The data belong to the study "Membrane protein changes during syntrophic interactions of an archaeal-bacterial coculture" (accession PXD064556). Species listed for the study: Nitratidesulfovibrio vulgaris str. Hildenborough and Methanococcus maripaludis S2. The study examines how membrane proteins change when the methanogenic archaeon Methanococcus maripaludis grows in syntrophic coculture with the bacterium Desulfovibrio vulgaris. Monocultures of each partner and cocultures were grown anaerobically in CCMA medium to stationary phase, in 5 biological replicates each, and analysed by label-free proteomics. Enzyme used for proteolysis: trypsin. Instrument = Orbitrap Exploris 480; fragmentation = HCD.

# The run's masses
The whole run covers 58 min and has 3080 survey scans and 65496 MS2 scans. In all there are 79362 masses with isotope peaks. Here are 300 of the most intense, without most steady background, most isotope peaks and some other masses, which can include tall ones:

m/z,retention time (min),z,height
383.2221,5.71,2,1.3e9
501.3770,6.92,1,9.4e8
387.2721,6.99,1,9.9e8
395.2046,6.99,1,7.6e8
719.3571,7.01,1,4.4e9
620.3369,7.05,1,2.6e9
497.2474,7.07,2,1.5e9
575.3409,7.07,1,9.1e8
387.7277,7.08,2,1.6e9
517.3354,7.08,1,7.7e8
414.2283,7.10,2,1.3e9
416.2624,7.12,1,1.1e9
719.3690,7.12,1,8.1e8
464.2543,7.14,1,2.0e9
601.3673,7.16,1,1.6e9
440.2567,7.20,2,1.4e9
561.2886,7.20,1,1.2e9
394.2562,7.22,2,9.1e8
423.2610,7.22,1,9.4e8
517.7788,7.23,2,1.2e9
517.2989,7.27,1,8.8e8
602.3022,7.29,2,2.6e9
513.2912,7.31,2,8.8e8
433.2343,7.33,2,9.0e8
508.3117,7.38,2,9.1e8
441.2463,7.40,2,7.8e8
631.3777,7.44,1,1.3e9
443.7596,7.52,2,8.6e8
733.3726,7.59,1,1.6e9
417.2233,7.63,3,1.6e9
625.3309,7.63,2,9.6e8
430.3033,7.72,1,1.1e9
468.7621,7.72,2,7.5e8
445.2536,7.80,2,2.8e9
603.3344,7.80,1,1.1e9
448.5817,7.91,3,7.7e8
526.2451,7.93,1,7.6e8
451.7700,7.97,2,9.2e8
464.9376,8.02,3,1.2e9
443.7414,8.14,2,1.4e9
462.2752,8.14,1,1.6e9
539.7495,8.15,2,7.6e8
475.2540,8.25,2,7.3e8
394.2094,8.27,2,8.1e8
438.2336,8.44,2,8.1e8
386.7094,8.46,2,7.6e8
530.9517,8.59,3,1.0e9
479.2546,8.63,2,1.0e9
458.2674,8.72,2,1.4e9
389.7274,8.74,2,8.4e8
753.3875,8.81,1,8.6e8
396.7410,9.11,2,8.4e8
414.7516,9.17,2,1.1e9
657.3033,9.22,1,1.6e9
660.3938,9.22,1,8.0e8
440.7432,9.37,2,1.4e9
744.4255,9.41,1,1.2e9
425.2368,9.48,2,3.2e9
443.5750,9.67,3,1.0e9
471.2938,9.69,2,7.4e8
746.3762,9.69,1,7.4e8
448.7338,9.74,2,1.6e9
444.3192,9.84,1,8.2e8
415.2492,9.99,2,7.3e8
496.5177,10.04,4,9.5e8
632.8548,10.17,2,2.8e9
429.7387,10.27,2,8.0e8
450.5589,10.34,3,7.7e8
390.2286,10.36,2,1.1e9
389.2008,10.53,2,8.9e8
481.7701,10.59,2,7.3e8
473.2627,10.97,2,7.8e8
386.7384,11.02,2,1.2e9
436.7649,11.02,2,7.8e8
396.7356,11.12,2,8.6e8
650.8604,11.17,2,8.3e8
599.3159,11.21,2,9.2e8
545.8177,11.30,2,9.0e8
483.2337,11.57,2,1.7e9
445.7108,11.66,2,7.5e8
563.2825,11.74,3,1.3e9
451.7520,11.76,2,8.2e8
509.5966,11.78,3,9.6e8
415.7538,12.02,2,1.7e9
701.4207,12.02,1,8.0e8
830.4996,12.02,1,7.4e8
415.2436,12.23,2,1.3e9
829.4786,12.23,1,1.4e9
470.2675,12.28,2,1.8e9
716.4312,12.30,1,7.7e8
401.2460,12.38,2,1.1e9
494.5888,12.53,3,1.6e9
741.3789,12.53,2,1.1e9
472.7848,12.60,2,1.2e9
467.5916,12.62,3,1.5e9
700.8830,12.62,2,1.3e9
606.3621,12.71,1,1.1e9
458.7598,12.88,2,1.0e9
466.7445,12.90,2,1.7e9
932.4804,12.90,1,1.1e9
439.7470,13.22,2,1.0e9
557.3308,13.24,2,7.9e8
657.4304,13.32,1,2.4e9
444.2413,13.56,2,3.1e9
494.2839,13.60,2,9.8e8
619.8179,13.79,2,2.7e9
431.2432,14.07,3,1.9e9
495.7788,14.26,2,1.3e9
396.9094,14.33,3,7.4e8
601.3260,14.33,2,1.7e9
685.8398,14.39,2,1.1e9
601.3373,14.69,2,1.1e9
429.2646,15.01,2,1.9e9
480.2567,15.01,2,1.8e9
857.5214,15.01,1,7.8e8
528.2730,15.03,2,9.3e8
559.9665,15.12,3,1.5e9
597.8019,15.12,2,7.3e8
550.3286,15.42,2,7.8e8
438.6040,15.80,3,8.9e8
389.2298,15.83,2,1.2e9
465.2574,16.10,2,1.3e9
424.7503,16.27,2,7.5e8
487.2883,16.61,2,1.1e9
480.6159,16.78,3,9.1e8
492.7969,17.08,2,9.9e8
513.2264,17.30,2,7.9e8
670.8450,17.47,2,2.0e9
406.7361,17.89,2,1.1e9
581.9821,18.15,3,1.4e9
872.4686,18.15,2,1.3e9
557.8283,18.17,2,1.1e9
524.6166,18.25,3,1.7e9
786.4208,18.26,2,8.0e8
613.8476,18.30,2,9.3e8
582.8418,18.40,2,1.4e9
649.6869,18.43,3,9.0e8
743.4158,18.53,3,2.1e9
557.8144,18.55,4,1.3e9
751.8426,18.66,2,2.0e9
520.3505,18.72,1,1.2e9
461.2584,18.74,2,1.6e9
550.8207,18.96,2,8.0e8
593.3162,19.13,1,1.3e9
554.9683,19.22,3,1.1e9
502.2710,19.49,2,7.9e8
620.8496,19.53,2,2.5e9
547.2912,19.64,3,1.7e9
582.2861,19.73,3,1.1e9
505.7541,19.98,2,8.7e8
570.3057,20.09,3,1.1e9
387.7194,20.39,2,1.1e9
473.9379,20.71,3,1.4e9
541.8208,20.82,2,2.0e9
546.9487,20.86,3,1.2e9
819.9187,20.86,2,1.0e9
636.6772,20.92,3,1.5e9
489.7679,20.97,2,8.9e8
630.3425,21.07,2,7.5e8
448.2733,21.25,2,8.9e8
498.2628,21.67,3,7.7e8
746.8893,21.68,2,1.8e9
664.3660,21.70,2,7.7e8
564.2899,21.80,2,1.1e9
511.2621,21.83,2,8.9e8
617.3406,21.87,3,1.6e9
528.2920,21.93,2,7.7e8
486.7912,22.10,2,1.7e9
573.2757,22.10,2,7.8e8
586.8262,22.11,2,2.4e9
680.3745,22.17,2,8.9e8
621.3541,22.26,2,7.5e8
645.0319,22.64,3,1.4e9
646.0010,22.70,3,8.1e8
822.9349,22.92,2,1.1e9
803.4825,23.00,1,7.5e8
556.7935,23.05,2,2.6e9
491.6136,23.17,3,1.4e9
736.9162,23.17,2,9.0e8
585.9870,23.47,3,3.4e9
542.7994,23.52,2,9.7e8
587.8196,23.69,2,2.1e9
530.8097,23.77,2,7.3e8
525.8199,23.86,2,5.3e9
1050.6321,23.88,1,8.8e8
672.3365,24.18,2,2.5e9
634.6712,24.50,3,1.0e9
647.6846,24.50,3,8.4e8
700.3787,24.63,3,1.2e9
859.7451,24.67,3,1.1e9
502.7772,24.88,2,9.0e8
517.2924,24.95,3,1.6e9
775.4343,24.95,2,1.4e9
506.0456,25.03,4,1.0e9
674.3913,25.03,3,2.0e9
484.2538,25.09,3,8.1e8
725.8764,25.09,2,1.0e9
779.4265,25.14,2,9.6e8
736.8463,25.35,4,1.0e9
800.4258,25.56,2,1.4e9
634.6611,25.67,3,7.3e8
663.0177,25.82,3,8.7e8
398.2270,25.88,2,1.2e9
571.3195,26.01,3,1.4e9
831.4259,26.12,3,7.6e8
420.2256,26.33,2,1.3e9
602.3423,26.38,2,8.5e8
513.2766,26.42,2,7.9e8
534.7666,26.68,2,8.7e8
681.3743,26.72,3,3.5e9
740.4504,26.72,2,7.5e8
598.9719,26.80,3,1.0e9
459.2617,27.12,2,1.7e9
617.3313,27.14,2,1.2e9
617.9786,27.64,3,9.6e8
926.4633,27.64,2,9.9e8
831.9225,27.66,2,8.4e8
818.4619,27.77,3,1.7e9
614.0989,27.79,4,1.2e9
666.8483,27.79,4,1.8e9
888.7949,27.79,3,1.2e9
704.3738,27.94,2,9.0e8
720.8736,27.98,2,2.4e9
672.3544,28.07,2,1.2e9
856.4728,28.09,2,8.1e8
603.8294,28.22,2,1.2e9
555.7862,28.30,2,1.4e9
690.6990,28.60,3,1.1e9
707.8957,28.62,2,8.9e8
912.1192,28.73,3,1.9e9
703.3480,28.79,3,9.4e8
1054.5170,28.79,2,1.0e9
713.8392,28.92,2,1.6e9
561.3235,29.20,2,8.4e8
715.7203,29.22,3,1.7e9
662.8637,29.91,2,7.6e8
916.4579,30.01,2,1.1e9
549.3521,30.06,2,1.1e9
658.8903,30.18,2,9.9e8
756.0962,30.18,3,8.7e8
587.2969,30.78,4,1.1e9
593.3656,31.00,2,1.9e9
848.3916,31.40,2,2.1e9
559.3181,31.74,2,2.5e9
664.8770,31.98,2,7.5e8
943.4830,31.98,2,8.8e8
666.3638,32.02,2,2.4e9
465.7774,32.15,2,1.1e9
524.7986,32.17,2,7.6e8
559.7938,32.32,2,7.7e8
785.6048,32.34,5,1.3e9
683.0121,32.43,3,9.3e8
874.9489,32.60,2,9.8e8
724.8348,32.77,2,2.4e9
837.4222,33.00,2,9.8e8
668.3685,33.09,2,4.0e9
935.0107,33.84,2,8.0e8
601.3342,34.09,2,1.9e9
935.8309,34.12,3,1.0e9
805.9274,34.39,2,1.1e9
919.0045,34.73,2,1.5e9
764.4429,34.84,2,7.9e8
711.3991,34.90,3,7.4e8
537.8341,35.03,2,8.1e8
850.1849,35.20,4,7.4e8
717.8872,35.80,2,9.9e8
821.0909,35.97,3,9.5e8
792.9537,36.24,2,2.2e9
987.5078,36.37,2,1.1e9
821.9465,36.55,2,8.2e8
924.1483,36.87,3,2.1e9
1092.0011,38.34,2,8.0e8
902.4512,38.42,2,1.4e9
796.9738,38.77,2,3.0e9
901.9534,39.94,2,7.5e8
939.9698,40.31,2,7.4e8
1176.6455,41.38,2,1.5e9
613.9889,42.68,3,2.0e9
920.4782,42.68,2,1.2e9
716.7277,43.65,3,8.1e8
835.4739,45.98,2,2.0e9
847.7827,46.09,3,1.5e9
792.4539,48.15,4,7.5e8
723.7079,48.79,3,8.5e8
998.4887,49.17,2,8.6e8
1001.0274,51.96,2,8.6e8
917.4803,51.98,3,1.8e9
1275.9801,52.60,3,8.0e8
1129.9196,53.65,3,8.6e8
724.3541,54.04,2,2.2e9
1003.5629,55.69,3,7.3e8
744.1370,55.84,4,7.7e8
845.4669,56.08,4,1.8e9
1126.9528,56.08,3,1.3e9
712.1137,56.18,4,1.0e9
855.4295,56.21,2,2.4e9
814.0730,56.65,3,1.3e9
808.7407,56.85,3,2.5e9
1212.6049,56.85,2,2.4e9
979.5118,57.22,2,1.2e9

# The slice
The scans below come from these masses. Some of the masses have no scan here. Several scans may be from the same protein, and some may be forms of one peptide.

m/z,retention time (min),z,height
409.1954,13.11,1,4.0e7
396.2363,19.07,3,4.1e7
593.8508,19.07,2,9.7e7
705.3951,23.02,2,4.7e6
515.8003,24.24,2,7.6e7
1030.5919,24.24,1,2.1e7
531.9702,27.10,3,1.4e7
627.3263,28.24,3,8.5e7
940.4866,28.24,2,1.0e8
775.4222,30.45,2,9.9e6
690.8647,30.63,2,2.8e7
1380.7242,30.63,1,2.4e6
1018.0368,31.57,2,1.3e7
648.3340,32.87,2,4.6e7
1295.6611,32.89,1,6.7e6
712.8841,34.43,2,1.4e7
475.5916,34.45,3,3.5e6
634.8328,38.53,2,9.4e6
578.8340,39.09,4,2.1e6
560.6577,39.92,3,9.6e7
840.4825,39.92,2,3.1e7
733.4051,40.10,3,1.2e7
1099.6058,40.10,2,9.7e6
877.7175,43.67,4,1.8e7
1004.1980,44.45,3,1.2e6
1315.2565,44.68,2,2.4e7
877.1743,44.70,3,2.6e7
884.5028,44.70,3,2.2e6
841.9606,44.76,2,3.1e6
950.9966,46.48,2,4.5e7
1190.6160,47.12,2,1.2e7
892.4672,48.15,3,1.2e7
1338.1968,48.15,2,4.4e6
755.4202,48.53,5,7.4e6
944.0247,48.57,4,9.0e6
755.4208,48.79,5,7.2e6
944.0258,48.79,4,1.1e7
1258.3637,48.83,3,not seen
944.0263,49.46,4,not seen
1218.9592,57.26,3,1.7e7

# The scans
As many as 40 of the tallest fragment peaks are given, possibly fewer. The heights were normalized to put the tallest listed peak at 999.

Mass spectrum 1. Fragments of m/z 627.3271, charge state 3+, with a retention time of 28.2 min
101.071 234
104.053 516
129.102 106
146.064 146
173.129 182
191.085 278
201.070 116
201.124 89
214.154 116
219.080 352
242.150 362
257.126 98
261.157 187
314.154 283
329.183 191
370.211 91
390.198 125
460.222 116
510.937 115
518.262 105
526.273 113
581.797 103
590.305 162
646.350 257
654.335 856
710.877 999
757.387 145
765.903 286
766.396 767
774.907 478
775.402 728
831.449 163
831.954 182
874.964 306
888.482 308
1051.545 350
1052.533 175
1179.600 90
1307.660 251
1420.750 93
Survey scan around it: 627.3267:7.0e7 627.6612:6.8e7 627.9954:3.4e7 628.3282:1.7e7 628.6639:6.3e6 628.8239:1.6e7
Fragment assignments:
101.07 immonium Q
104.05 immonium M
129.10 y1-H2O
173.13 internal-SI-CO
191.09 a2
201.07 b2-H2O
201.12 internal-SI
214.15 internal-IQ-CO
219.08 b2
242.15 internal-IQ
257.13 internal-GAQ
261.16 y3
314.15 b3-H2O
329.18 internal-SIQ
370.21 internal-QLGA
390.20 y4
460.22 b4
518.26 y5
526.27 y9^2
581.80 y10-NH3^2
590.31 y10^2
646.35 y6
654.34 y12^2
710.88 y13^2
757.39 y7-H2O
765.90 y14-H2O^2
766.40 y14-NH3^2
774.91 y14^2
775.40 y7
831.45 y15^2
831.95 y15^2 isotope
874.96 y16^2
888.48 y8
1051.55 y9
1179.60 y10
1307.66 y12
1420.75 y13
Hits:
  MSIQLGAQYLEKQEGGK, firm
Protein: Alanine dehydrogenase (ald, Q6LX40)

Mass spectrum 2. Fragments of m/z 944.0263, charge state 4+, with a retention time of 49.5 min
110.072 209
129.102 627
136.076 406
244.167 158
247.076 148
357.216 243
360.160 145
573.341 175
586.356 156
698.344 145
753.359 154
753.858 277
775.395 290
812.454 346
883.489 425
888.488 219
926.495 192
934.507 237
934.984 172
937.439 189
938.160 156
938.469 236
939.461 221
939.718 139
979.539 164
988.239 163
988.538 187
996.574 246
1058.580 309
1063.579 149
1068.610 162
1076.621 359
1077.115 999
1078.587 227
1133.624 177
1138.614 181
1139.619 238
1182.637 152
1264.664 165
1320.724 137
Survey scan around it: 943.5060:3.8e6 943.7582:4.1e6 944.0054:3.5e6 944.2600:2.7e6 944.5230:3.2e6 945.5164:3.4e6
Fragment assignments:
110.07 immonium H
129.10 y1-H2O
136.08 immonium Y
357.22 b3
586.36 y5
812.45 y7
883.49 y8
926.50 b23^3
979.54 y9-NH3
996.57 y9
1058.58 b9
1133.62 y10
1139.62 y29^3
1182.64 b20^2
1320.72 b22^2
Hits:
  VKEPLKSEFELFKEGQILFTYLHLAPEPQLTK, good
Protein: Alanine dehydrogenase (ald, Q6LX40)

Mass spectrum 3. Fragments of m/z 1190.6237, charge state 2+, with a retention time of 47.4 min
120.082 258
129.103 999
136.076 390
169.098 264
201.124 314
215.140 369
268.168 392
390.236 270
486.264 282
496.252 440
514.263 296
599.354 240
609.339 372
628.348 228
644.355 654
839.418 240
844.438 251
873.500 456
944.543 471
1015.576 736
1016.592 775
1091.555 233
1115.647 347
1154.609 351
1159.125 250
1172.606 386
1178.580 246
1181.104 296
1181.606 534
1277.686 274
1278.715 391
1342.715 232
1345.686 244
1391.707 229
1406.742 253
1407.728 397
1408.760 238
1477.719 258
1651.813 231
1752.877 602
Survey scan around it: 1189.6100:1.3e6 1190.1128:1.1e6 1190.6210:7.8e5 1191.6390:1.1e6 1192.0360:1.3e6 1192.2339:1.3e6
Fragment assignments:
129.10 y1-H2O
136.08 immonium Y
201.12 y2-NH3
390.24 y4
486.26 a7
496.25 b7-H2O
514.26 b7
609.34 b8-H2O
873.50 y9
944.54 y10
1015.58 y11
1181.10 prec-NH3^2
1181.61 prec-NH3^2 isotope
1277.69 y13
1406.74 y14
Hits:
  GAGLGSAITDEEYVAAGAEILATAK as its M+2 isotope, good
Protein: Alanine dehydrogenase (ald, Q6LX40)

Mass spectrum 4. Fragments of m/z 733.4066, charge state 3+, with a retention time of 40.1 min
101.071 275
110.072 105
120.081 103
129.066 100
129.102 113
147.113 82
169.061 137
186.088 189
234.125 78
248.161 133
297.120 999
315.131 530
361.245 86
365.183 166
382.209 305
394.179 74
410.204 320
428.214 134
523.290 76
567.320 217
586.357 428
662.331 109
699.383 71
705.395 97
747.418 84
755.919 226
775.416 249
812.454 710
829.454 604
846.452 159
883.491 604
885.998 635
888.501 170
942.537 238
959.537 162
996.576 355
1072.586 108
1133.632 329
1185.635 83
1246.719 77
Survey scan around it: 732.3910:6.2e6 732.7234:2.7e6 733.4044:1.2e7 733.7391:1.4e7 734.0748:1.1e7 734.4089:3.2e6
Compared with scan 2, this peptide measures about 1574.88 Da lighter. Recurring here: that scan's y5, y7, y8, y9 and y10.
Fragment assignments:
101.07 immonium Q
110.07 immonium H
120.08 immonium F
129.10 y1-H2O
147.11 y1
169.06 b2-H2O
186.09 internal-GQ
248.16 y2
297.12 b3-H2O
315.13 b3
361.25 y3
410.20 b4-H2O
428.21 b4
523.29 b5-H2O
567.32 y10^2
586.36 y5
705.40 y12^2
755.92 y13^2
812.45 y7
829.45 y14^2
846.45 b15-H2O^2
883.49 y8
886.00 y15^2
942.54 y16^2
996.58 y9
1133.63 y10
1246.72 y11
Hits:
  EGQILFTYLHLAPEPQLTK, firm
Protein: Alanine dehydrogenase (ald, Q6LX40)

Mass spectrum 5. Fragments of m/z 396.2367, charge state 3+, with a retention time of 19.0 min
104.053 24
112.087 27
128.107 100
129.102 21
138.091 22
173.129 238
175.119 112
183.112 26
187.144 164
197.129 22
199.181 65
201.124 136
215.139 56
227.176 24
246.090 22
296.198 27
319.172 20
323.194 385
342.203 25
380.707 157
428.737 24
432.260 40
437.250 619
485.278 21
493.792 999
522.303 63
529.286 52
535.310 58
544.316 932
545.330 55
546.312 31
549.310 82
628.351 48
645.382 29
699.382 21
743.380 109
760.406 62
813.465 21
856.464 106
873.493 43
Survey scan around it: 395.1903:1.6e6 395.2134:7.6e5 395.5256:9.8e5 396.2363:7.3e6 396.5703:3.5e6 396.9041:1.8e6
Fragment assignments:
112.09 immonium R-NH3
173.13 a2
175.12 y1
183.11 b2-H2O
187.14 internal-TI-CO
197.13 internal-TI-H2O
199.18 internal-IL-CO
201.12 b2
215.14 internal-TI
227.18 internal-IL
296.20 b3-H2O
323.19 y5^2
342.20 internal-ILD
380.71 y6^2
428.74 y7-NH3^2
437.25 y7^2
485.28 y8-NH3^2
493.79 y8^2
529.29 y4-NH3
535.31 y9-H2O^2
544.32 y9^2
546.31 y4
628.35 y5-NH3
645.38 y5
743.38 y6-NH3
760.41 y6
873.49 y7
Hits:
  VTILDVNTRR, firm
Protein: Alanine dehydrogenase (ald, Q6LX40)

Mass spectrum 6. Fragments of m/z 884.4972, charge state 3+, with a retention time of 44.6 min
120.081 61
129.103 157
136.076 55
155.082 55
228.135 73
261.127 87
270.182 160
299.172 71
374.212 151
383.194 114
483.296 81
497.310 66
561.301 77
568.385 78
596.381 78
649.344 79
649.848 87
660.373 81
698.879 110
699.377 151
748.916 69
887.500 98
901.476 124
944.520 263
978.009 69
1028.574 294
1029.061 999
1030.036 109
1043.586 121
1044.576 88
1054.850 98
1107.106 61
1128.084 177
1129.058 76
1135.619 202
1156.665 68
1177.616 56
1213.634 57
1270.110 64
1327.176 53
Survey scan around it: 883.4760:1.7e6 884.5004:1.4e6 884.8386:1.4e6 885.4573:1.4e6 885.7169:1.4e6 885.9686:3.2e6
Fragment assignments:
129.10 a2
228.14 internal-LGG
270.18 b3
497.31 b6
561.30 y6
568.39 a7
596.38 b7
660.37 y7
887.50 y10
944.52 y11
1028.57 y22^2
1043.59 y12
1156.67 y13
Hits:
  GVLLGGVPGVEPAEVVIVGGGIVGTNAAK with a sodium ion in place of a proton (+21.982 Da); the site is not settled, tentative
Protein: Alanine dehydrogenase (ald, Q6LX40), if the peptide is right

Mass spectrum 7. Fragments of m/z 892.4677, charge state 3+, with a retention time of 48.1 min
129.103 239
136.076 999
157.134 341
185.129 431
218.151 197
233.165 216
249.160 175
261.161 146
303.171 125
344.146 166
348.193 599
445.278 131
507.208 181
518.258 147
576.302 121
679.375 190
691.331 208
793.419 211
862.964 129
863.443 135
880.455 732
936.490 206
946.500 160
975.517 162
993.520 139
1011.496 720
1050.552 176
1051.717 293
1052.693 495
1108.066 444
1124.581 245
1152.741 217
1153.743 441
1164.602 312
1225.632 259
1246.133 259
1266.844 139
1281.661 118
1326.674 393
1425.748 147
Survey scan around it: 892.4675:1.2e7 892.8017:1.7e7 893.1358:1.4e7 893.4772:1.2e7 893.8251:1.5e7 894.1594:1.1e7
Fragment assignments:
129.10 y1-H2O
136.08 immonium Y
157.13 a2
185.13 b2
218.15 y2
233.17 internal-IF-CO
261.16 internal-IF
344.15 internal-LDD
348.19 b3
445.28 y4
507.21 internal-YLDD
576.30 b5
679.38 y6
691.33 b6
793.42 y7
862.96 y16^2
880.46 y8
936.49 y17^2
1011.50 y9
1050.55 y19^2
1108.07 y20^2
1124.58 y10
1164.60 y21^2
1225.63 y11
1246.13 y22^2
1281.66 y23^2
1326.67 y12
1425.75 y13
Hits:
  LAYLDDIFGNKVTTLMSNSFNIAK, firm
Protein: Alanine dehydrogenase (ald, Q6LX40)

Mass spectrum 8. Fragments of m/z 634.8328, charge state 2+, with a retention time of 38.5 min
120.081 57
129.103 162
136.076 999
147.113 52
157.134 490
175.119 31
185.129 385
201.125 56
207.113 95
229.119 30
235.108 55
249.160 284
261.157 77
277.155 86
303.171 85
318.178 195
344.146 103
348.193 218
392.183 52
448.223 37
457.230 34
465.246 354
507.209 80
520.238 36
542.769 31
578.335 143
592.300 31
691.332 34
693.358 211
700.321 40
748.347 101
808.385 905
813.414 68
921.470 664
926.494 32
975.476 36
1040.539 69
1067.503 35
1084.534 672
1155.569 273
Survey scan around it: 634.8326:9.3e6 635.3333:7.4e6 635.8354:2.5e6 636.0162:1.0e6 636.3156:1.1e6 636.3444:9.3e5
Against scan 7, this peptide measures about 1406.73 Da lighter. The peaks in common include that scan's b2, b3 and b6. Moved by the same mass, divided by the ion's charge: that scan's y22^2 to 542.77 (y9^2 here).
Fragment assignments:
120.08 immonium F
129.10 y1-H2O
136.08 immonium Y
147.11 y1
157.13 a2
185.13 b2
201.13 internal-LD-CO
207.11 internal-AY-CO
229.12 internal-LD
235.11 internal-AY
249.16 internal-YL-CO
261.16 y2
277.16 internal-YL
318.18 y3
344.15 internal-LDD
348.19 b3
392.18 internal-YLD
448.22 y4-NH3
457.23 internal-LDDI
465.25 y4
507.21 internal-YLDD
542.77 y9^2
578.34 y5
691.33 b6
693.36 y6
808.39 y7
921.47 y8
1067.50 y9-NH3
1084.53 y9
1155.57 y10
Hits:
  LAYLDDIFGNK, firm
Protein: Alanine dehydrogenase (ald, Q6LX40)

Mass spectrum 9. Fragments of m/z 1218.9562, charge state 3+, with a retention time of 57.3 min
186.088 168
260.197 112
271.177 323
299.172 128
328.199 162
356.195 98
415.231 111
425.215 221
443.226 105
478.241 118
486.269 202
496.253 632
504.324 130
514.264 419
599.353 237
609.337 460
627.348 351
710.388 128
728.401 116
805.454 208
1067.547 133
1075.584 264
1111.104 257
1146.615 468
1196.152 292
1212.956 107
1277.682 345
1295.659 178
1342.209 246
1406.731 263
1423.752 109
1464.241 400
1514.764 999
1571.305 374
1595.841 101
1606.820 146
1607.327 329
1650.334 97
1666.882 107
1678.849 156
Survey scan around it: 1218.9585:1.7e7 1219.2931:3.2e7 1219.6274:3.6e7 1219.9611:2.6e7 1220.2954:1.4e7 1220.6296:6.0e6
Fragment assignments:
186.09 b3
260.20 y2
271.18 a4
299.17 b4
328.20 a5
356.20 b5
415.23 a6
425.22 b6-H2O
443.23 b6
486.27 a7
496.25 b7-H2O
504.32 y4
514.26 b7
599.35 a8
609.34 b8-H2O
627.35 b8
710.39 b9-H2O
728.40 b9
805.45 y7
1067.55 y9
1075.58 y20^2
1111.10 y21^2
1146.62 y22^2
1196.15 y23^2
1212.96 prec-H2O^3
1277.68 y24^2
1295.66 y11
1342.21 y25^2
1406.73 y26^2
1423.75 y12
1464.24 y27^2
1514.76 y28^2
1571.31 y29^2
1595.84 y14
1606.82 y30^2
1607.33 y30^2 isotope
1650.33 y31^2
1666.88 y15
1678.85 y32^2
Hits:
  GAGLGSAITDEEYVAAGAEILATAKEVFDTAEMIIK, firm
Protein: Alanine dehydrogenase (ald, Q6LX40)

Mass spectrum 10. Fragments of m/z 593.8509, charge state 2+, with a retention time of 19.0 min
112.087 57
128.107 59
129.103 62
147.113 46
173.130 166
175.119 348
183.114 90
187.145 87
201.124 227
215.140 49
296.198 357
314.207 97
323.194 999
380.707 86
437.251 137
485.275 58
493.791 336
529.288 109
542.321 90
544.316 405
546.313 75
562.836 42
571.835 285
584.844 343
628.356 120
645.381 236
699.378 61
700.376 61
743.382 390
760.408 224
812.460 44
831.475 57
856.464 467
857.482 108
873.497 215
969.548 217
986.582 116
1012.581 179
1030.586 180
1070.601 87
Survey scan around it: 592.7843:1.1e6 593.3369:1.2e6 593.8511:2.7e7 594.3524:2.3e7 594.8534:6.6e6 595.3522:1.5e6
The same neutral mass as scan 5, in a different charge state and at about the same time. The peaks in common include that scan's y5, y5^2, y6, y6^2, y7, y7^2, y8^2 and y9^2.
Fragment assignments:
112.09 immonium R-NH3
173.13 a2
175.12 y1
183.11 b2-H2O
187.15 internal-TI-CO
201.12 b2
215.14 internal-TI
296.20 b3-H2O
314.21 b3
323.19 y5^2
380.71 y6^2
437.25 y7^2
485.28 y8-NH3^2
493.79 y8^2
529.29 y4-NH3
542.32 b5
544.32 y9^2
546.31 y4
584.84 prec-H2O^2
628.36 y5-NH3
645.38 y5
743.38 y6-NH3
760.41 y6
873.50 y7
969.55 y8-NH3
986.58 y8
1012.58 b9
1070.60 y9-NH3
Hits:
  VTILDVNTRR, firm
Protein: Alanine dehydrogenase (ald, Q6LX40)

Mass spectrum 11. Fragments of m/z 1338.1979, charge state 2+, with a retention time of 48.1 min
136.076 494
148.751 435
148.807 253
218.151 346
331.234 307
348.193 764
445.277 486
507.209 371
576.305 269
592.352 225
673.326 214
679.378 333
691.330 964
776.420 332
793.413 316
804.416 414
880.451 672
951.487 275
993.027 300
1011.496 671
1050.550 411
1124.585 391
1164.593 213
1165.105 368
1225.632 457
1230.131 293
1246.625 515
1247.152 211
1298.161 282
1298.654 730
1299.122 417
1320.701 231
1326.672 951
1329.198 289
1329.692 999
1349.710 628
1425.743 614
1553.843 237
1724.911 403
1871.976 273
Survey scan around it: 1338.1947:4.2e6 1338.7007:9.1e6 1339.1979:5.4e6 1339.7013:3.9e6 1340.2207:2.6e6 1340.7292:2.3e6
The same neutral mass as scan 7, in a different charge state and at about the same time. Shared peaks include that scan's y8, y9, y10, y11, y12, y13, y19^2 and y21^2.
Fragment assignments:
136.08 immonium Y
218.15 y2
331.23 y3
348.19 b3
445.28 y4
507.21 internal-YLDD
576.31 b5
592.35 y5
673.33 b6-H2O
679.38 y6
691.33 b6
776.42 b14^2
793.41 y7
804.42 b7
880.45 y8
951.49 b8
993.03 y18^2
1011.50 y9
1050.55 y19^2
1124.59 y10
1164.59 y21^2
1225.63 y11
1326.67 y12
1329.20 prec-H2O^2
1329.69 prec-NH3^2
1349.71 b12
1425.74 y13
1553.84 y14
1724.91 y16
1871.98 y17
Hits:
  LAYLDDIFGNKVTTLMSNSFNIAK, firm
Protein: Alanine dehydrogenase (ald, Q6LX40)

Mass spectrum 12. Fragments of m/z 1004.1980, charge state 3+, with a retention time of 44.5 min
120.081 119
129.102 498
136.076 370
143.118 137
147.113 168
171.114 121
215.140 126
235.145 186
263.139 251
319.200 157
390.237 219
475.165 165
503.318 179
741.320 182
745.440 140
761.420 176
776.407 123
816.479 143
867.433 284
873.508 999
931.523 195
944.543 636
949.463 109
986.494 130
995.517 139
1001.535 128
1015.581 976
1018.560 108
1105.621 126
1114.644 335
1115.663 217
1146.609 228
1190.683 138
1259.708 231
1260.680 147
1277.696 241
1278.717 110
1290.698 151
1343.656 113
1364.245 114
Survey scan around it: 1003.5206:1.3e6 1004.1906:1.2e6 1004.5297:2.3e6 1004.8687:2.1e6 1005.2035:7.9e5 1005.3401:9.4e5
Fragment assignments:
129.10 y1-H2O
136.08 immonium Y
143.12 internal-GL-CO
147.11 y1
171.11 internal-GL
215.14 internal-IT
235.15 a2
263.14 b2
319.20 y3
390.24 y4
475.17 internal-TDEE
503.32 y5
745.44 y7
761.42 b7
816.48 y8
867.43 b17^2
873.51 y9
931.52 b9
944.54 y10
1015.58 y11
1114.64 y12
1146.61 b12
1259.71 b13
1260.68 y13-NH3
1277.70 y13
Hits:
  VYIEKGAGLGSAITDEEYVAAGAEILATAK, firm
Protein: Alanine dehydrogenase (ald, Q6LX40)

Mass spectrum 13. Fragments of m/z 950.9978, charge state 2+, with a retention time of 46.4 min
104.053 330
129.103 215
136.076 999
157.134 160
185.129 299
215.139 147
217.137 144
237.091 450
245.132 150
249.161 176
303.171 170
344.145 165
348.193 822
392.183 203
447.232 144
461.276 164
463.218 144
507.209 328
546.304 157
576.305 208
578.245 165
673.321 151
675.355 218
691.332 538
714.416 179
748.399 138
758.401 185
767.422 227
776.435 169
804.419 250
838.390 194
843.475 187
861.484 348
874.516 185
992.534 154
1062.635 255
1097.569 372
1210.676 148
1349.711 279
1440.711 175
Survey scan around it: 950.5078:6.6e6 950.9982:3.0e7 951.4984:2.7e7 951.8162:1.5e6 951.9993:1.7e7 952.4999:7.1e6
Relative to scan 8, the neutral mass is about 632.33 Da heavier. Recurring here: scan 8's b2, b3 and b6. Moved by the same mass: scan 8's y4 to 1097.57 (y10 here), y7 to 1440.71 (y13 here).
Fragment assignments:
104.05 immonium M
136.08 immonium Y
157.13 a2
185.13 b2
215.14 internal-TL
217.14 internal-LM-CO
237.09 y2
245.13 internal-LM
344.15 internal-LDD
348.19 b3
392.18 internal-YLD
461.28 b4
463.22 internal-AYLD
507.21 internal-YLDD
576.31 b5
673.32 b6-H2O
675.36 b12^2
691.33 b6
804.42 b7
1097.57 y10
1349.71 b12
1440.71 y13
Hits:
  LAYLDDIFGNKVTTLMS, firm
Protein: Alanine dehydrogenase (ald, Q6LX40)

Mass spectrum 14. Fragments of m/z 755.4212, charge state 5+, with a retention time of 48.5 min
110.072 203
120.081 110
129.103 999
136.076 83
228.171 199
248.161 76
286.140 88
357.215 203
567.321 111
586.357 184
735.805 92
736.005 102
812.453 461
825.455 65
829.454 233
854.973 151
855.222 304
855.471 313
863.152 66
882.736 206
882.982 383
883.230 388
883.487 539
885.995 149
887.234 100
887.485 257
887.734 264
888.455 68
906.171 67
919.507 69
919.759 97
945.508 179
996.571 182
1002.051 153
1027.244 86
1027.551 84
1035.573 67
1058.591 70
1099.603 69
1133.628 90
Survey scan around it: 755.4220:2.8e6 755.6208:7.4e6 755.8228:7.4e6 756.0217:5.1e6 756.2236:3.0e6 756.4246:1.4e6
The same neutral mass as scan 2, at another charge. Shared peaks include scan 2's b3, b9, y5, y7, y8, y9 and y10.
Fragment assignments:
110.07 immonium H
120.08 immonium F
129.10 y1-H2O
136.08 immonium Y
228.17 b2
248.16 y2
357.22 b3
567.32 y10^2
586.36 y5
812.45 y7
829.45 y14^2
883.49 y8
886.00 y15^2
945.51 b16^2
996.57 y9
1002.05 b17^2
1058.59 b9
1099.60 y19^2
1133.63 y10
Hits:
  VKEPLKSEFELFKEGQILFTYLHLAPEPQLTK, good
Protein: Alanine dehydrogenase (ald, Q6LX40)

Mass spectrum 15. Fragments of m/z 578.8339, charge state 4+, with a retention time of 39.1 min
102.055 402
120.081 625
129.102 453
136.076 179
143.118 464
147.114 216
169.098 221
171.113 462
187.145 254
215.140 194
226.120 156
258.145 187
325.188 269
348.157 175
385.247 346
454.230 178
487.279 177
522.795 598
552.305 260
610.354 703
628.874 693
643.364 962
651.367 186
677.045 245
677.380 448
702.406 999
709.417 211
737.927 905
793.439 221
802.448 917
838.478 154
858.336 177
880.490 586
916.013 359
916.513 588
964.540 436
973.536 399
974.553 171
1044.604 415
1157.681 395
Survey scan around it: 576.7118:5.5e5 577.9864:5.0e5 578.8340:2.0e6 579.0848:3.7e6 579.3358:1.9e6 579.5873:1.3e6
Fragment assignments:
102.06 immonium E
120.08 immonium F
129.10 y1-H2O
136.08 immonium Y
143.12 a2
147.11 y1
169.10 internal-PA
171.11 b2
187.15 internal-IT-CO
215.14 internal-IT
226.12 internal-PAG
258.15 y2-H2O
325.19 y8^3
348.16 internal-EAF
385.25 b4
454.23 internal-PAGVE
487.28 y8^2
522.80 y9^2
552.31 y4
610.35 b7
628.87 y11^2
643.36 y18^3
651.37 y5
677.05 y19^3
677.38 y19^3 isotope
702.41 y12^2
709.42 b8
737.93 y13^2
793.44 y14-H2O^2
802.45 y14^2
838.48 b9
880.49 y16^2
916.01 y17^2
916.51 y7
964.54 y18^2
973.54 y8
1044.60 y9
1157.68 y10
Hits:
  VAITPAGVEAFVLAGHKVYIEK, firm
Protein: Alanine dehydrogenase (ald, Q6LX40)

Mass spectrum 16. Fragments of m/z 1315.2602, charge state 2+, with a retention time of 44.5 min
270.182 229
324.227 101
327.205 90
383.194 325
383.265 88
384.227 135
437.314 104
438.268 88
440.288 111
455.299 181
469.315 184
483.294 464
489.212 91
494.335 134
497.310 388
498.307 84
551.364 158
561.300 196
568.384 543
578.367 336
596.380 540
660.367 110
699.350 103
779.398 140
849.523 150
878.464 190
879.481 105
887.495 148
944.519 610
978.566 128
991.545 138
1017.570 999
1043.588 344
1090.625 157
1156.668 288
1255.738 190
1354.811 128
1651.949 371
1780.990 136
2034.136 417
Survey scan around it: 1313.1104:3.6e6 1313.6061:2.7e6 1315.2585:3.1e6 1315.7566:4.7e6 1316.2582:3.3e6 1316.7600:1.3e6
Fragment assignments:
270.18 b3
327.21 internal-LGGV
383.19 internal-PGVE
383.27 b4
440.29 b5
469.32 a6
497.31 b6
561.30 y6
568.38 a7
578.37 b7-H2O
596.38 b7
660.37 y7
849.52 b10
887.50 y10
944.52 y11
978.57 b11
1017.57 y22^2
1043.59 y12
1156.67 y13
1255.74 y14
1354.81 y15
1651.95 y18
1780.99 y19
2034.14 y22
Hits:
  GVLLGGVPGVEPAEVVIVGGGIVGTNAAK, firm
Protein: Alanine dehydrogenase (ald, Q6LX40)

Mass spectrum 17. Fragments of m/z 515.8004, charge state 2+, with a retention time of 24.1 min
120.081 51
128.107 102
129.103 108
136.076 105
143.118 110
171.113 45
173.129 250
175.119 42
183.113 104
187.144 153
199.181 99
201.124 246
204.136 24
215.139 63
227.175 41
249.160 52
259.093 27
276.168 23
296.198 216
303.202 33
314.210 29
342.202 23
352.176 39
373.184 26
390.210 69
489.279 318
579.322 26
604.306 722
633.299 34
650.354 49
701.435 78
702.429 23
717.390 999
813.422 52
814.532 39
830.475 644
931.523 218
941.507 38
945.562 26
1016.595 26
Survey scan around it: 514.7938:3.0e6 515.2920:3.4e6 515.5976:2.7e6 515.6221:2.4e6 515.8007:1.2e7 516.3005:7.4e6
Relative to scan 10, this peptide measures about 156.10 Da lighter. Shared peaks include that scan's b2, b3 and y1. Moved by the same mass: scan 10's y4 to 390.21 (y3 here), y5 to 489.28 (y4 here), y6 to 604.31 (y5 here), y7 to 717.39 (y6 here), y8 to 830.48 (y7 here).
Fragment assignments:
173.13 a2
175.12 y1
183.11 b2-H2O
187.14 internal-TI-CO
199.18 internal-IL-CO
201.12 b2
215.14 internal-TI
227.18 internal-IL
276.17 y2
296.20 b3-H2O
314.21 b3
342.20 internal-ILD
373.18 y3-NH3
390.21 y3
489.28 y4
604.31 y5
717.39 y6
830.48 y7
931.52 y8
Hits:
  VTILDVNTR, firm
Protein: Alanine dehydrogenase (ald, Q6LX40)

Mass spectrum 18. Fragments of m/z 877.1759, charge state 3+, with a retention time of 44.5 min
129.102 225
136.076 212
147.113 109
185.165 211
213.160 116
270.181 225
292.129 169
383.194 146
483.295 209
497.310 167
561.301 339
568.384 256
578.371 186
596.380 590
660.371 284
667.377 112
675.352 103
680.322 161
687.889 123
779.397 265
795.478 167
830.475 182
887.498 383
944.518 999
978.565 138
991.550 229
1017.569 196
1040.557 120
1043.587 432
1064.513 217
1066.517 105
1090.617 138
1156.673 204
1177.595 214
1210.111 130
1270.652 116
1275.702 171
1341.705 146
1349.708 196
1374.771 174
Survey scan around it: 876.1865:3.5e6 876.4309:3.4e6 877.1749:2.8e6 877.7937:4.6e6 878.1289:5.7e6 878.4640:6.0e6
Same neutral mass as scan 16, in a different charge state and at about the same time. The peaks in common include that scan's b11, y6, y7, y10, y11, y12, y13 and y22^2.
Fragment assignments:
129.10 a2
147.11 y1
270.18 b3
383.19 internal-PGVE
497.31 b6
561.30 y6
568.38 a7
578.37 b7-H2O
596.38 b7
660.37 y7
830.48 y9
887.50 y10
944.52 y11
978.57 b11
1017.57 y22^2
1043.59 y12
1156.67 y13
1275.70 b14
1374.77 b15
Hits:
  GVLLGGVPGVEPAEVVIVGGGIVGTNAAK, firm
Protein: Alanine dehydrogenase (ald, Q6LX40)
Probably mixed in: LVDYMDKGAAIIATEMNPFKLYK/3 at m/z 877.79, with b2 213.16, y6 795.48, y8 1040.56, b10 1064.51, b11 1177.60, y10 1270.65

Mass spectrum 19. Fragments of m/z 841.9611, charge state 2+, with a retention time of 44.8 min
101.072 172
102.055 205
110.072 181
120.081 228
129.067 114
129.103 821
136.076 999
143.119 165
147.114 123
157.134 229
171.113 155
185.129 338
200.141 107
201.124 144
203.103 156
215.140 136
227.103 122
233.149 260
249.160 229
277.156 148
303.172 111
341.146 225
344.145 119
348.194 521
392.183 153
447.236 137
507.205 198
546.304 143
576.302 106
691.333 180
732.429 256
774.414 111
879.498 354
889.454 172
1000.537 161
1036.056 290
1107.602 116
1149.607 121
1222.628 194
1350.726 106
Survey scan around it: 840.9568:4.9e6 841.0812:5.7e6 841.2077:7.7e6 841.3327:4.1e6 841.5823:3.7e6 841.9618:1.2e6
Relative to scan 13, the neutral mass is about 218.07 Da lighter. The peaks in common include that scan's b2, b3, b5 and b6. Shifted by that mass: scan 13's y10 to 879.50 (y8 here), y13 to 1222.63 (y11 here).
Fragment assignments:
120.08 immonium F
136.08 immonium Y
157.13 a2
185.13 b2
201.12 internal-VT
203.10 internal-TT
215.14 y2-H2O
233.15 y2
249.16 internal-YL-CO
277.16 internal-YL
344.15 internal-LDD
348.19 b3
392.18 internal-YLD
447.24 internal-FGNK
507.21 internal-YLDD
576.30 b5
691.33 b6
732.43 y7
879.50 y8
1107.60 y10
1222.63 y11
Hits:
  LAYLDDIFGNKVTTL, firm
Protein: Alanine dehydrogenase (ald, Q6LX40)

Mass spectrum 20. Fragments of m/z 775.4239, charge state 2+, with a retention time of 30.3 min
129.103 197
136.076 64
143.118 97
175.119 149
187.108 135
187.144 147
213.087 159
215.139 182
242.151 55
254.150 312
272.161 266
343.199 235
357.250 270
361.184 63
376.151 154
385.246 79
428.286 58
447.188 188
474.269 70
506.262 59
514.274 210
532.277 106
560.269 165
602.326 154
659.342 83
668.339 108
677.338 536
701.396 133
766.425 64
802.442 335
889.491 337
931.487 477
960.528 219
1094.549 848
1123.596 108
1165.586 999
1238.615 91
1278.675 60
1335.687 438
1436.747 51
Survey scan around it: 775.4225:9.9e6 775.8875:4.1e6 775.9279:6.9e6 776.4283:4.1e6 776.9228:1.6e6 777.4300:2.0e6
Fragment assignments:
136.08 immonium Y
175.12 y1
187.14 a2
215.14 b2
242.15 internal-QL
254.15 b3-H2O
272.16 b3
343.20 internal-TGIA
357.25 a4
361.18 y3
385.25 b4
474.27 y4
602.33 y5
659.34 y12-H2O^2
701.40 y6
802.44 y7
931.49 y8
1094.55 y9
1165.59 y10
1278.68 y11
1335.69 y12
1436.75 y13
Hits:
  ITGIAYETVQLADR, good
Protein: Alanine dehydrogenase (ald, Q6LX40)
Probably mixed in: DVPDYALVYGNPAR/2 at m/z 775.39, with y5 514.27, y6 677.34, y8 889.49, y9 960.53, y10 1123.60, y11 1238.62

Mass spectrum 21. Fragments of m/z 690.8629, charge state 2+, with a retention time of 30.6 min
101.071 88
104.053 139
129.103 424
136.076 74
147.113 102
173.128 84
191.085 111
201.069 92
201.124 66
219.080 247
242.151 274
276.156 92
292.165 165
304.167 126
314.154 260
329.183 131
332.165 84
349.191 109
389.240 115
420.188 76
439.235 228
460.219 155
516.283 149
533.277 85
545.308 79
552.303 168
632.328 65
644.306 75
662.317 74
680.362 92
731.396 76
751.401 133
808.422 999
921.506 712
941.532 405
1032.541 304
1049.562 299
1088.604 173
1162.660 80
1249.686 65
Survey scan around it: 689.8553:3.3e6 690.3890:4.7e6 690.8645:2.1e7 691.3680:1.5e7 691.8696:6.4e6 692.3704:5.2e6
Compared with scan 1, this peptide measures about 499.25 Da lighter. Recurring here: that scan's b2 and b4. Moved by the same mass: that scan's y7 to 276.16 (y2 here), y8 to 389.24 (y3 here), y9 to 552.30 (y4 here), y10 to 680.36 (y5 here), y12 to 808.42 (y7 here).
Fragment assignments:
101.07 immonium Q
104.05 immonium M
129.10 y1-H2O
136.08 immonium Y
147.11 y1
173.13 internal-SI-CO
191.09 a2
201.07 b2-H2O
201.12 internal-SI
219.08 b2
242.15 internal-IQ
276.16 y2
304.17 a3
314.15 b3-H2O
329.18 internal-SIQ
332.17 b3
389.24 y3
420.19 internal-GAQY
460.22 b4
516.28 y9-H2O^2
552.30 y4
680.36 y5
751.40 y6
808.42 y7
921.51 y8
1032.54 y9-NH3
1049.56 y9
1162.66 y10
1249.69 y11
Hits:
  MSIQLGAQYLEK, firm
Protein: Alanine dehydrogenase (ald, Q6LX40)
Probably mixed in: YKFPIVGDIAEK/2 at m/z 690.39, with b2 292.17, b3 439.24, y6 632.33, y7 731.40, y9 941.53, y10 1088.60

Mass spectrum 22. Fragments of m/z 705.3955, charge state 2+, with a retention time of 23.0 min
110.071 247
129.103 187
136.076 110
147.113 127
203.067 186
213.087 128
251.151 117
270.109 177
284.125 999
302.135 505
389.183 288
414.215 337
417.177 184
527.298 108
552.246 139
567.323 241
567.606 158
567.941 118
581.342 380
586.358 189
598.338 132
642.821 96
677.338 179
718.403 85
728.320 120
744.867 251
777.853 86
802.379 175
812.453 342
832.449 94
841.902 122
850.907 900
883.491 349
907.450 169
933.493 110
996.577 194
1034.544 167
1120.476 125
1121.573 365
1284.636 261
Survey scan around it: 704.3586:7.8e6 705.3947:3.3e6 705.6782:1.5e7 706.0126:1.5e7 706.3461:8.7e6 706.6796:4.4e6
Against scan 4, this peptide measures about 788.42 Da lighter. The peaks in common include scan 4's y1, y5, y7, y8, y9 and y10^2.
Fragment assignments:
110.07 immonium H
129.10 y1-H2O
136.08 immonium Y
147.11 y1
414.22 b3
527.30 b4
567.32 y10^2
586.36 y5
598.34 b5
812.45 y7
883.49 y8
996.58 y9
Hits:
  YLHLAPEPQLTK, firm
Protein: Alanine dehydrogenase (ald, Q6LX40)

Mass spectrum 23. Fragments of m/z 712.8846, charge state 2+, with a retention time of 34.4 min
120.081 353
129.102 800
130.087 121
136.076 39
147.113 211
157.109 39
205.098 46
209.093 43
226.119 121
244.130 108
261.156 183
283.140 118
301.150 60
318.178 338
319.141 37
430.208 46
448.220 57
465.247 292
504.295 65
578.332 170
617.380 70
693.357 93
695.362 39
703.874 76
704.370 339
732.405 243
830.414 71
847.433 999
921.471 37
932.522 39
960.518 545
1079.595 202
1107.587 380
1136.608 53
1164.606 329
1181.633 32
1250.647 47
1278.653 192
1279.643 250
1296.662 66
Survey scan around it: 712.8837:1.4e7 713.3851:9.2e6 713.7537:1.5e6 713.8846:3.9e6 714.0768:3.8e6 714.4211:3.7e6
Against scan 8, this peptide measures about 156.10 Da heavier. The peaks in common include scan 8's y1, y2, y3, y4, y5, y6 and y8. Moved by the same mass: scan 8's b3 to 504.30 (b4 here), b6 to 847.43 (b7 here).
Fragment assignments:
120.08 immonium F
129.10 y1-H2O
130.09 y1-NH3
136.08 immonium Y
147.11 y1
205.10 internal-FG
244.13 y2-NH3
261.16 y2
301.15 y3-NH3
318.18 y3
319.14 internal-FGN
448.22 y4-NH3
465.25 y4
504.30 b4
578.33 y5
617.38 b5
693.36 y6
703.87 prec-H2O^2
704.37 prec-NH3^2
732.41 b6
830.41 b7-NH3
847.43 b7
921.47 y8
932.52 a8
960.52 b8
1079.60 a9
1107.59 b9
1136.61 a10
1164.61 b10
1250.65 y11-H2O
1278.65 b11
Hits:
  RLAYLDDIFGNK, firm
Protein: Alanine dehydrogenase (ald, Q6LX40)

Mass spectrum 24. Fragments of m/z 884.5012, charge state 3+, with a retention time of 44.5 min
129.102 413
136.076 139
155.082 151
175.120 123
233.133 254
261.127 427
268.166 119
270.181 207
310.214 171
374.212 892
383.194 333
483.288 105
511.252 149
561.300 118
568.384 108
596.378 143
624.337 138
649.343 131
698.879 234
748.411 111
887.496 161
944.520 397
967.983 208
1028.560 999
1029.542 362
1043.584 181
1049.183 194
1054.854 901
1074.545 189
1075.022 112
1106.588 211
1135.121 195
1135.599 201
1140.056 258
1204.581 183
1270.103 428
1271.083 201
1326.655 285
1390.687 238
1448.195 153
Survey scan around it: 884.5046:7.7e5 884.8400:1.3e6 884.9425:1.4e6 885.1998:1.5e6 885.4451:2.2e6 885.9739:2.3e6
Fragment assignments:
129.10 a2
270.18 b3
383.19 internal-PGVE
561.30 y6
568.38 a7
596.38 b7
887.50 y10
944.52 y11
1028.56 y22^2
1043.58 y12
1106.59 y24^2
1135.12 y25^2
Hits:
  GVLLGGVPGVEPAEVVIVGGGIVGTNAAK with a sodium ion in place of a proton (+21.982 Da); the site is not settled, tentative
Protein: Alanine dehydrogenase (ald, Q6LX40), if the peptide is right

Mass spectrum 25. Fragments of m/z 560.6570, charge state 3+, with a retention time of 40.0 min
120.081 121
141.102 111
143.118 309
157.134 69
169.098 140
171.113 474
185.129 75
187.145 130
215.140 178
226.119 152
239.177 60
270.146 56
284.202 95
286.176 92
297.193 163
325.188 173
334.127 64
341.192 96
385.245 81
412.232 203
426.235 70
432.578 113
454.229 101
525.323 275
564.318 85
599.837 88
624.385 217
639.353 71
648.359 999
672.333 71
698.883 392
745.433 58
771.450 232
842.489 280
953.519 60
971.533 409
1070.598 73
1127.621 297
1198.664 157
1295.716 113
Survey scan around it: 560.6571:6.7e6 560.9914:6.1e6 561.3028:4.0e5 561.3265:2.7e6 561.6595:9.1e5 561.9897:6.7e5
Compared with scan 15, this peptide measures about 632.36 Da lighter. The peaks in common include that scan's b2 and b4. Shifted by that mass, divided by the ion's charge: scan 15's y10 to 525.32 (y5 here), y16^2 to 564.32 (y11^2 here), y17^2 to 599.84 (y12^2 here), y18^2 to 648.36 (y13^2 here).
Fragment assignments:
120.08 immonium F
141.10 internal-PA-CO
143.12 a2
157.13 internal-AI-CO
169.10 internal-PA
171.11 b2
185.13 internal-AI
187.15 internal-IT-CO
215.14 internal-IT
226.12 internal-PAG
270.15 internal-TPA
284.20 b3
286.18 internal-AIT
325.19 internal-PAGV
341.19 y3
385.25 b4
412.23 y4
454.23 internal-PAGVE
525.32 y5
564.32 y11^2
599.84 y12^2
624.39 y6
639.35 y13-H2O^2
648.36 y13^2
698.88 y14^2
771.45 y7
842.49 y8
953.52 y9-H2O
971.53 y9
1070.60 y10
1127.62 y11
1198.66 y12
1295.72 y13
Hits:
  VAITPAGVEAFVLAGHK, firm
Protein: Alanine dehydrogenase (ald, Q6LX40)

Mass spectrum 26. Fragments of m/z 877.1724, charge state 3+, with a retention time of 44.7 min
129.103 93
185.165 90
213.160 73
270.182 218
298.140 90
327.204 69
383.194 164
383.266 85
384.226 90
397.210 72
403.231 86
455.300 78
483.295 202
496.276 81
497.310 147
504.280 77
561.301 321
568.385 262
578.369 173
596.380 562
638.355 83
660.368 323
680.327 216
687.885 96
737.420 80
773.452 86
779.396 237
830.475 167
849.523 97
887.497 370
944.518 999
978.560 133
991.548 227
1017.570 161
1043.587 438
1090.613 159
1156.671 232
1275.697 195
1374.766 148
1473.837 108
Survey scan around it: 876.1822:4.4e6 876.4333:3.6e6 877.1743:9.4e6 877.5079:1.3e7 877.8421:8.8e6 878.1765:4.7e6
Same neutral mass as scan 16, at another charge and at about the same time. The peaks in common include that scan's b11, y6, y7, y10, y11, y12, y13 and y22^2.
Fragment assignments:
129.10 a2
185.17 internal-VL-CO
213.16 internal-VL
270.18 b3
298.14 internal-EPA
327.20 internal-LGGV
383.19 internal-PGVE
383.27 b4
397.21 internal-VEPA
403.23 y4
496.28 internal-PAEVV
497.31 b6
504.28 y5
561.30 y6
568.39 a7
578.37 b7-H2O
596.38 b7
660.37 y7
773.45 y8
830.48 y9
849.52 b10
887.50 y10
944.52 y11
978.56 b11
1017.57 y22^2
1043.59 y12
1156.67 y13
1275.70 b14
1374.77 b15
1473.84 b16
Hits:
  GVLLGGVPGVEPAEVVIVGGGIVGTNAAK, firm
Protein: Alanine dehydrogenase (ald, Q6LX40)

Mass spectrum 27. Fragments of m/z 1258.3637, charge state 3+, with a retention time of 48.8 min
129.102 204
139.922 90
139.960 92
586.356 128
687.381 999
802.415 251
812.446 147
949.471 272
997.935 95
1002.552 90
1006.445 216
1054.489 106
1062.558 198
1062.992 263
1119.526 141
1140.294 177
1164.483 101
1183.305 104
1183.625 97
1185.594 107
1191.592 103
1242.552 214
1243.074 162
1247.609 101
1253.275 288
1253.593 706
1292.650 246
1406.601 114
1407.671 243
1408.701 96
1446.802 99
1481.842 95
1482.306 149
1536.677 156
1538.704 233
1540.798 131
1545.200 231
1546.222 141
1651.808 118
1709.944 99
Fragment assignments:
129.10 y1-H2O
586.36 y5
812.45 y7
Hits:
  VKEPLKSEFELFKEGQILFTYLHLAPEPQLTK, tentative
Protein: Alanine dehydrogenase (ald, Q6LX40), if the peptide is right

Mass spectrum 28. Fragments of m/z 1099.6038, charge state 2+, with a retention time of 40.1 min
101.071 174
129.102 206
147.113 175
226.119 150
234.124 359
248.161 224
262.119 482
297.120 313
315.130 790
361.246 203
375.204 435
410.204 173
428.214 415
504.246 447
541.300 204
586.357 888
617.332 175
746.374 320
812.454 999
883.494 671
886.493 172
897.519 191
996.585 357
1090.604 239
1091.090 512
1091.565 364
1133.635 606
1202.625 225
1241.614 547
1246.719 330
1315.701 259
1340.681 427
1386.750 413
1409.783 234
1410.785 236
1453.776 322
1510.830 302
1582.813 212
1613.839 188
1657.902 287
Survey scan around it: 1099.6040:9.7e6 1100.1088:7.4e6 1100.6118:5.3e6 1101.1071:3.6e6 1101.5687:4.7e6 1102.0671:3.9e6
Same neutral mass as scan 4, at another charge and at about the same time. Recurring here: scan 4's y2, y3, y5, y7, y8, y9, y10 and y11.
Fragment assignments:
101.07 immonium Q
129.10 y1-H2O
147.11 y1
226.12 internal-PQ
248.16 y2
297.12 b3-H2O
315.13 b3
361.25 y3
410.20 b4-H2O
428.21 b4
541.30 b5
586.36 y5
812.45 y7
883.49 y8
996.59 y9
1090.60 prec-H2O^2
1091.09 prec-NH3^2
1133.64 y10
1202.63 b10
1246.72 y11
1315.70 b11
1386.75 b12
1409.78 y12
1410.79 y12 isotope
1510.83 y13
1657.90 y14
Hits:
  EGQILFTYLHLAPEPQLTK, firm
Protein: Alanine dehydrogenase (ald, Q6LX40)

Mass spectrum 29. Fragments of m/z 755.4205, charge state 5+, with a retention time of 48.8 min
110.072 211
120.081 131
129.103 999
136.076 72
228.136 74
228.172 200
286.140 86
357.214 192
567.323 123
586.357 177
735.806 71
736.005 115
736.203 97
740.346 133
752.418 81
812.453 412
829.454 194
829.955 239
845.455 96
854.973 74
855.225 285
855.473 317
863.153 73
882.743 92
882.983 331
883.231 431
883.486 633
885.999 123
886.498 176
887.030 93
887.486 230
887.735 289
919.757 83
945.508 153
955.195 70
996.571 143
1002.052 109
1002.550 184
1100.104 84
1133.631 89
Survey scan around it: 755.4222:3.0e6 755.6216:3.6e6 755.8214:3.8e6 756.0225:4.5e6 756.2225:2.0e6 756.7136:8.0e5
Same precursor as scan 14 and at about the same time. The peaks in common include scan 14's y5, y7, y8, y9, y10, y10^2, y14^2 and y15^2.
Fragment assignments:
110.07 immonium H
120.08 immonium F
129.10 y1-H2O
136.08 immonium Y
228.17 b2
357.21 b3
567.32 y10^2
586.36 y5
812.45 y7
829.45 y14^2
829.96 y14^2 isotope
883.49 y8
886.00 y15^2
886.50 y15^2 isotope
945.51 b16^2
996.57 y9
1002.05 b17^2
1002.55 b17^2 isotope
1133.63 y10
Hits:
  VKEPLKSEFELFKEGQILFTYLHLAPEPQLTK, good
Protein: Alanine dehydrogenase (ald, Q6LX40)

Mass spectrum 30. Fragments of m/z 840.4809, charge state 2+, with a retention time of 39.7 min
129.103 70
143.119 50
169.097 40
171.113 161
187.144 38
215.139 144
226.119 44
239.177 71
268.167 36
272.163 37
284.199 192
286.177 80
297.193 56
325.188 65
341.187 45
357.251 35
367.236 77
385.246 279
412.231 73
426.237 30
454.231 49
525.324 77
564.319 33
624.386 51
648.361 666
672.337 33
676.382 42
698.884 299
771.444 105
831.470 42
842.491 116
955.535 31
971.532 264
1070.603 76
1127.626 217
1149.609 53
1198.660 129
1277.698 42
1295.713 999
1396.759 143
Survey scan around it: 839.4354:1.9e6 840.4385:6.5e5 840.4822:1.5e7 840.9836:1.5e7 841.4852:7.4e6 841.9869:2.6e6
Same neutral mass as scan 25, at another charge and at about the same time. The peaks in common include scan 25's y9, y10, y11, y11^2, y12, y13, y13^2 and y14^2.
Fragment assignments:
129.10 y1-H2O
143.12 a2
169.10 internal-PA
171.11 b2
187.14 internal-IT-CO
215.14 internal-IT
226.12 internal-PAG
268.17 internal-AIT-H2O
284.20 b3
286.18 internal-AIT
325.19 internal-PAGV
357.25 a4
367.24 b4-H2O
385.25 b4
412.23 y4
454.23 internal-PAGVE
564.32 y11^2
624.39 y6
648.36 y13^2
698.88 y14^2
831.47 prec-H2O^2
842.49 y8
971.53 y9
1070.60 y10
1127.63 y11
1198.66 y12
1277.70 y13-H2O
1295.71 y13
Hits:
  VAITPAGVEAFVLAGHK, firm
Protein: Alanine dehydrogenase (ald, Q6LX40)

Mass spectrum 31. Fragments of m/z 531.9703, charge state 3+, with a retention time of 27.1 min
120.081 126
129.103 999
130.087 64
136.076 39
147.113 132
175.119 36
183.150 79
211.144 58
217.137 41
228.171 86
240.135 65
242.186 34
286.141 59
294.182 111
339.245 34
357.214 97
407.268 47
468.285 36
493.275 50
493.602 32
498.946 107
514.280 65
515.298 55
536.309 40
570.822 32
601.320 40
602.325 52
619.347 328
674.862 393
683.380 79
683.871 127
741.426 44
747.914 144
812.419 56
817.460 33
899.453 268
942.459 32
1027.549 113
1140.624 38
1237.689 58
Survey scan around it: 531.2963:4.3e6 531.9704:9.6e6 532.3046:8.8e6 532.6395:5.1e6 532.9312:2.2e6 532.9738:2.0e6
Fragment assignments:
120.08 immonium F
129.10 y1-H2O
130.09 y1-NH3
147.11 y1
211.14 b2-NH3
228.17 b2
242.19 internal-LK
294.18 y2
357.21 b3
407.27 y3
468.29 internal-KEPL
498.95 y12^3
514.28 y8^2
536.31 y4
570.82 y9^2
619.35 y10^2
674.86 y11-H2O^2
683.38 y5
683.87 y11^2
747.91 y12^2
812.42 y6
899.45 y7
1027.55 y8
1140.62 y9
1237.69 y10
Hits:
  VKEPLKSEFELFK, firm
Protein: Alanine dehydrogenase (ald, Q6LX40)

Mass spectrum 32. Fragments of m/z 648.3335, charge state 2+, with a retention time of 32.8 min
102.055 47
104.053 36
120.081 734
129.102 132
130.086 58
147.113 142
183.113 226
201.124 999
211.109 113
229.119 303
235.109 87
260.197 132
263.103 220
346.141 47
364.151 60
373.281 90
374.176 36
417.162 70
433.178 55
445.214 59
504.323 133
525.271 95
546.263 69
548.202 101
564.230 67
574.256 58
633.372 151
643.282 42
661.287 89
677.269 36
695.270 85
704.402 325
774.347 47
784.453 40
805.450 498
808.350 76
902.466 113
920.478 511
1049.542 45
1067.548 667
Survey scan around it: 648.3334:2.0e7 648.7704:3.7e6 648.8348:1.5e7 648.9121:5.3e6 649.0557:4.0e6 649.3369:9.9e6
Against scan 9, this peptide measures about 2359.19 Da lighter. Shared peaks include scan 9's y2, y4, y7 and y9.
Fragment assignments:
102.06 a1
104.05 immonium M
120.08 immonium F
129.10 y1-H2O
130.09 y1-NH3
147.11 y1
201.12 a2
211.11 b2-H2O
229.12 b2
235.11 internal-FD-CO
260.20 y2
263.10 internal-FD
346.14 internal-FDT-H2O
364.15 internal-FDT
373.28 y3
374.18 internal-EMI
417.16 internal-DTAE
433.18 internal-TAEM
445.21 internal-AEMI
504.32 y4
525.27 y9-H2O^2
574.26 b5-H2O
704.40 y6
805.45 y7
902.47 y8-H2O
920.48 y8
1049.54 y9-H2O
1067.55 y9
Hits:
  EVFDTAEMIIK, firm
Protein: Alanine dehydrogenase (ald, Q6LX40)

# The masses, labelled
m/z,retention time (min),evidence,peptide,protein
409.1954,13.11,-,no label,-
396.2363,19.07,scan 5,VTILDVNTRR,ald
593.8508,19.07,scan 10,VTILDVNTRR,ald
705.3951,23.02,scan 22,YLHLAPEPQLTK,ald
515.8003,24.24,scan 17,VTILDVNTR,ald
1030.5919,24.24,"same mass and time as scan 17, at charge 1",VTILDVNTR,ald
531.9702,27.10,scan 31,VKEPLKSEFELFK,ald
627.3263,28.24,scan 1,MSIQLGAQYLEKQEGGK,ald
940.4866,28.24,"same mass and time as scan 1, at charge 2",MSIQLGAQYLEKQEGGK,ald
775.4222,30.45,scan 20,ITGIAYETVQLADR,ald
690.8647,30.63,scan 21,MSIQLGAQYLEK,ald
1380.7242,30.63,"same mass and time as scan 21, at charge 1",MSIQLGAQYLEK,ald
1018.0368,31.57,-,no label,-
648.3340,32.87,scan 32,EVFDTAEMIIK,ald
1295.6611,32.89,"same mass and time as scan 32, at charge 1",EVFDTAEMIIK,ald
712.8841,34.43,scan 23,RLAYLDDIFGNK,ald
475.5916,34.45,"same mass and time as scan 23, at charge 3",RLAYLDDIFGNK,ald
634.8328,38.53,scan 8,LAYLDDIFGNK,ald
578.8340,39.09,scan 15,VAITPAGVEAFVLAGHKVYIEK,ald
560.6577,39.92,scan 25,VAITPAGVEAFVLAGHK,ald
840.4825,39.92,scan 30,VAITPAGVEAFVLAGHK,ald
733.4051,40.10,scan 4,EGQILFTYLHLAPEPQLTK,ald
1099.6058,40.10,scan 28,EGQILFTYLHLAPEPQLTK,ald
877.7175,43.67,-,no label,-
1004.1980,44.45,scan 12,VYIEKGAGLGSAITDEEYVAAGAEILATAK,ald
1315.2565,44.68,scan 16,GVLLGGVPGVEPAEVVIVGGGIVGTNAAK,ald
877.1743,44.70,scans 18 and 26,GVLLGGVPGVEPAEVVIVGGGIVGTNAAK,ald
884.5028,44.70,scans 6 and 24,GVLLGGVPGVEPAEVVIVGGGIVGTNAAK with a sodium ion in place of a proton (+21.982 Da); the site is not settled (only a guess),"ald, if the peptide is right"
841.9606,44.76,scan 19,LAYLDDIFGNKVTTL,ald
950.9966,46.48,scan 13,LAYLDDIFGNKVTTLMS,ald
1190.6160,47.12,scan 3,GAGLGSAITDEEYVAAGAEILATAK as its M+2 isotope,ald
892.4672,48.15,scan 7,LAYLDDIFGNKVTTLMSNSFNIAK,ald
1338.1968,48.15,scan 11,LAYLDDIFGNKVTTLMSNSFNIAK,ald
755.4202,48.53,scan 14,VKEPLKSEFELFKEGQILFTYLHLAPEPQLTK,ald
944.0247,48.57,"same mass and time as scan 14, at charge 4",VKEPLKSEFELFKEGQILFTYLHLAPEPQLTK,ald
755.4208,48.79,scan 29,VKEPLKSEFELFKEGQILFTYLHLAPEPQLTK,ald
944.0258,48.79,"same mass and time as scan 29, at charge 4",VKEPLKSEFELFKEGQILFTYLHLAPEPQLTK,ald
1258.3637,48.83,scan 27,VKEPLKSEFELFKEGQILFTYLHLAPEPQLTK (uncertain),"ald, if the peptide is right"
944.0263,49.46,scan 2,VKEPLKSEFELFKEGQILFTYLHLAPEPQLTK,ald
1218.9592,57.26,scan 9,GAGLGSAITDEEYVAAGAEILATAKEVFDTAEMIIK,ald

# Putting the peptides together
- Scans 1, 2, 3, 4, 5, 7, 8, 9, 10, 11, 12, 13, 14, 15, 16, 17, 18, 19, 20, 21, 22, 23, 25, 26, 28, 29, 30, 31 and 32: 21 peptides of Alanine dehydrogenase (ald, Q6LX40). These scans cover residues 16-105, 112-125, 140-185 and 194-227 of its 373 residues. Scans 6, 24 and 27 may belong here too.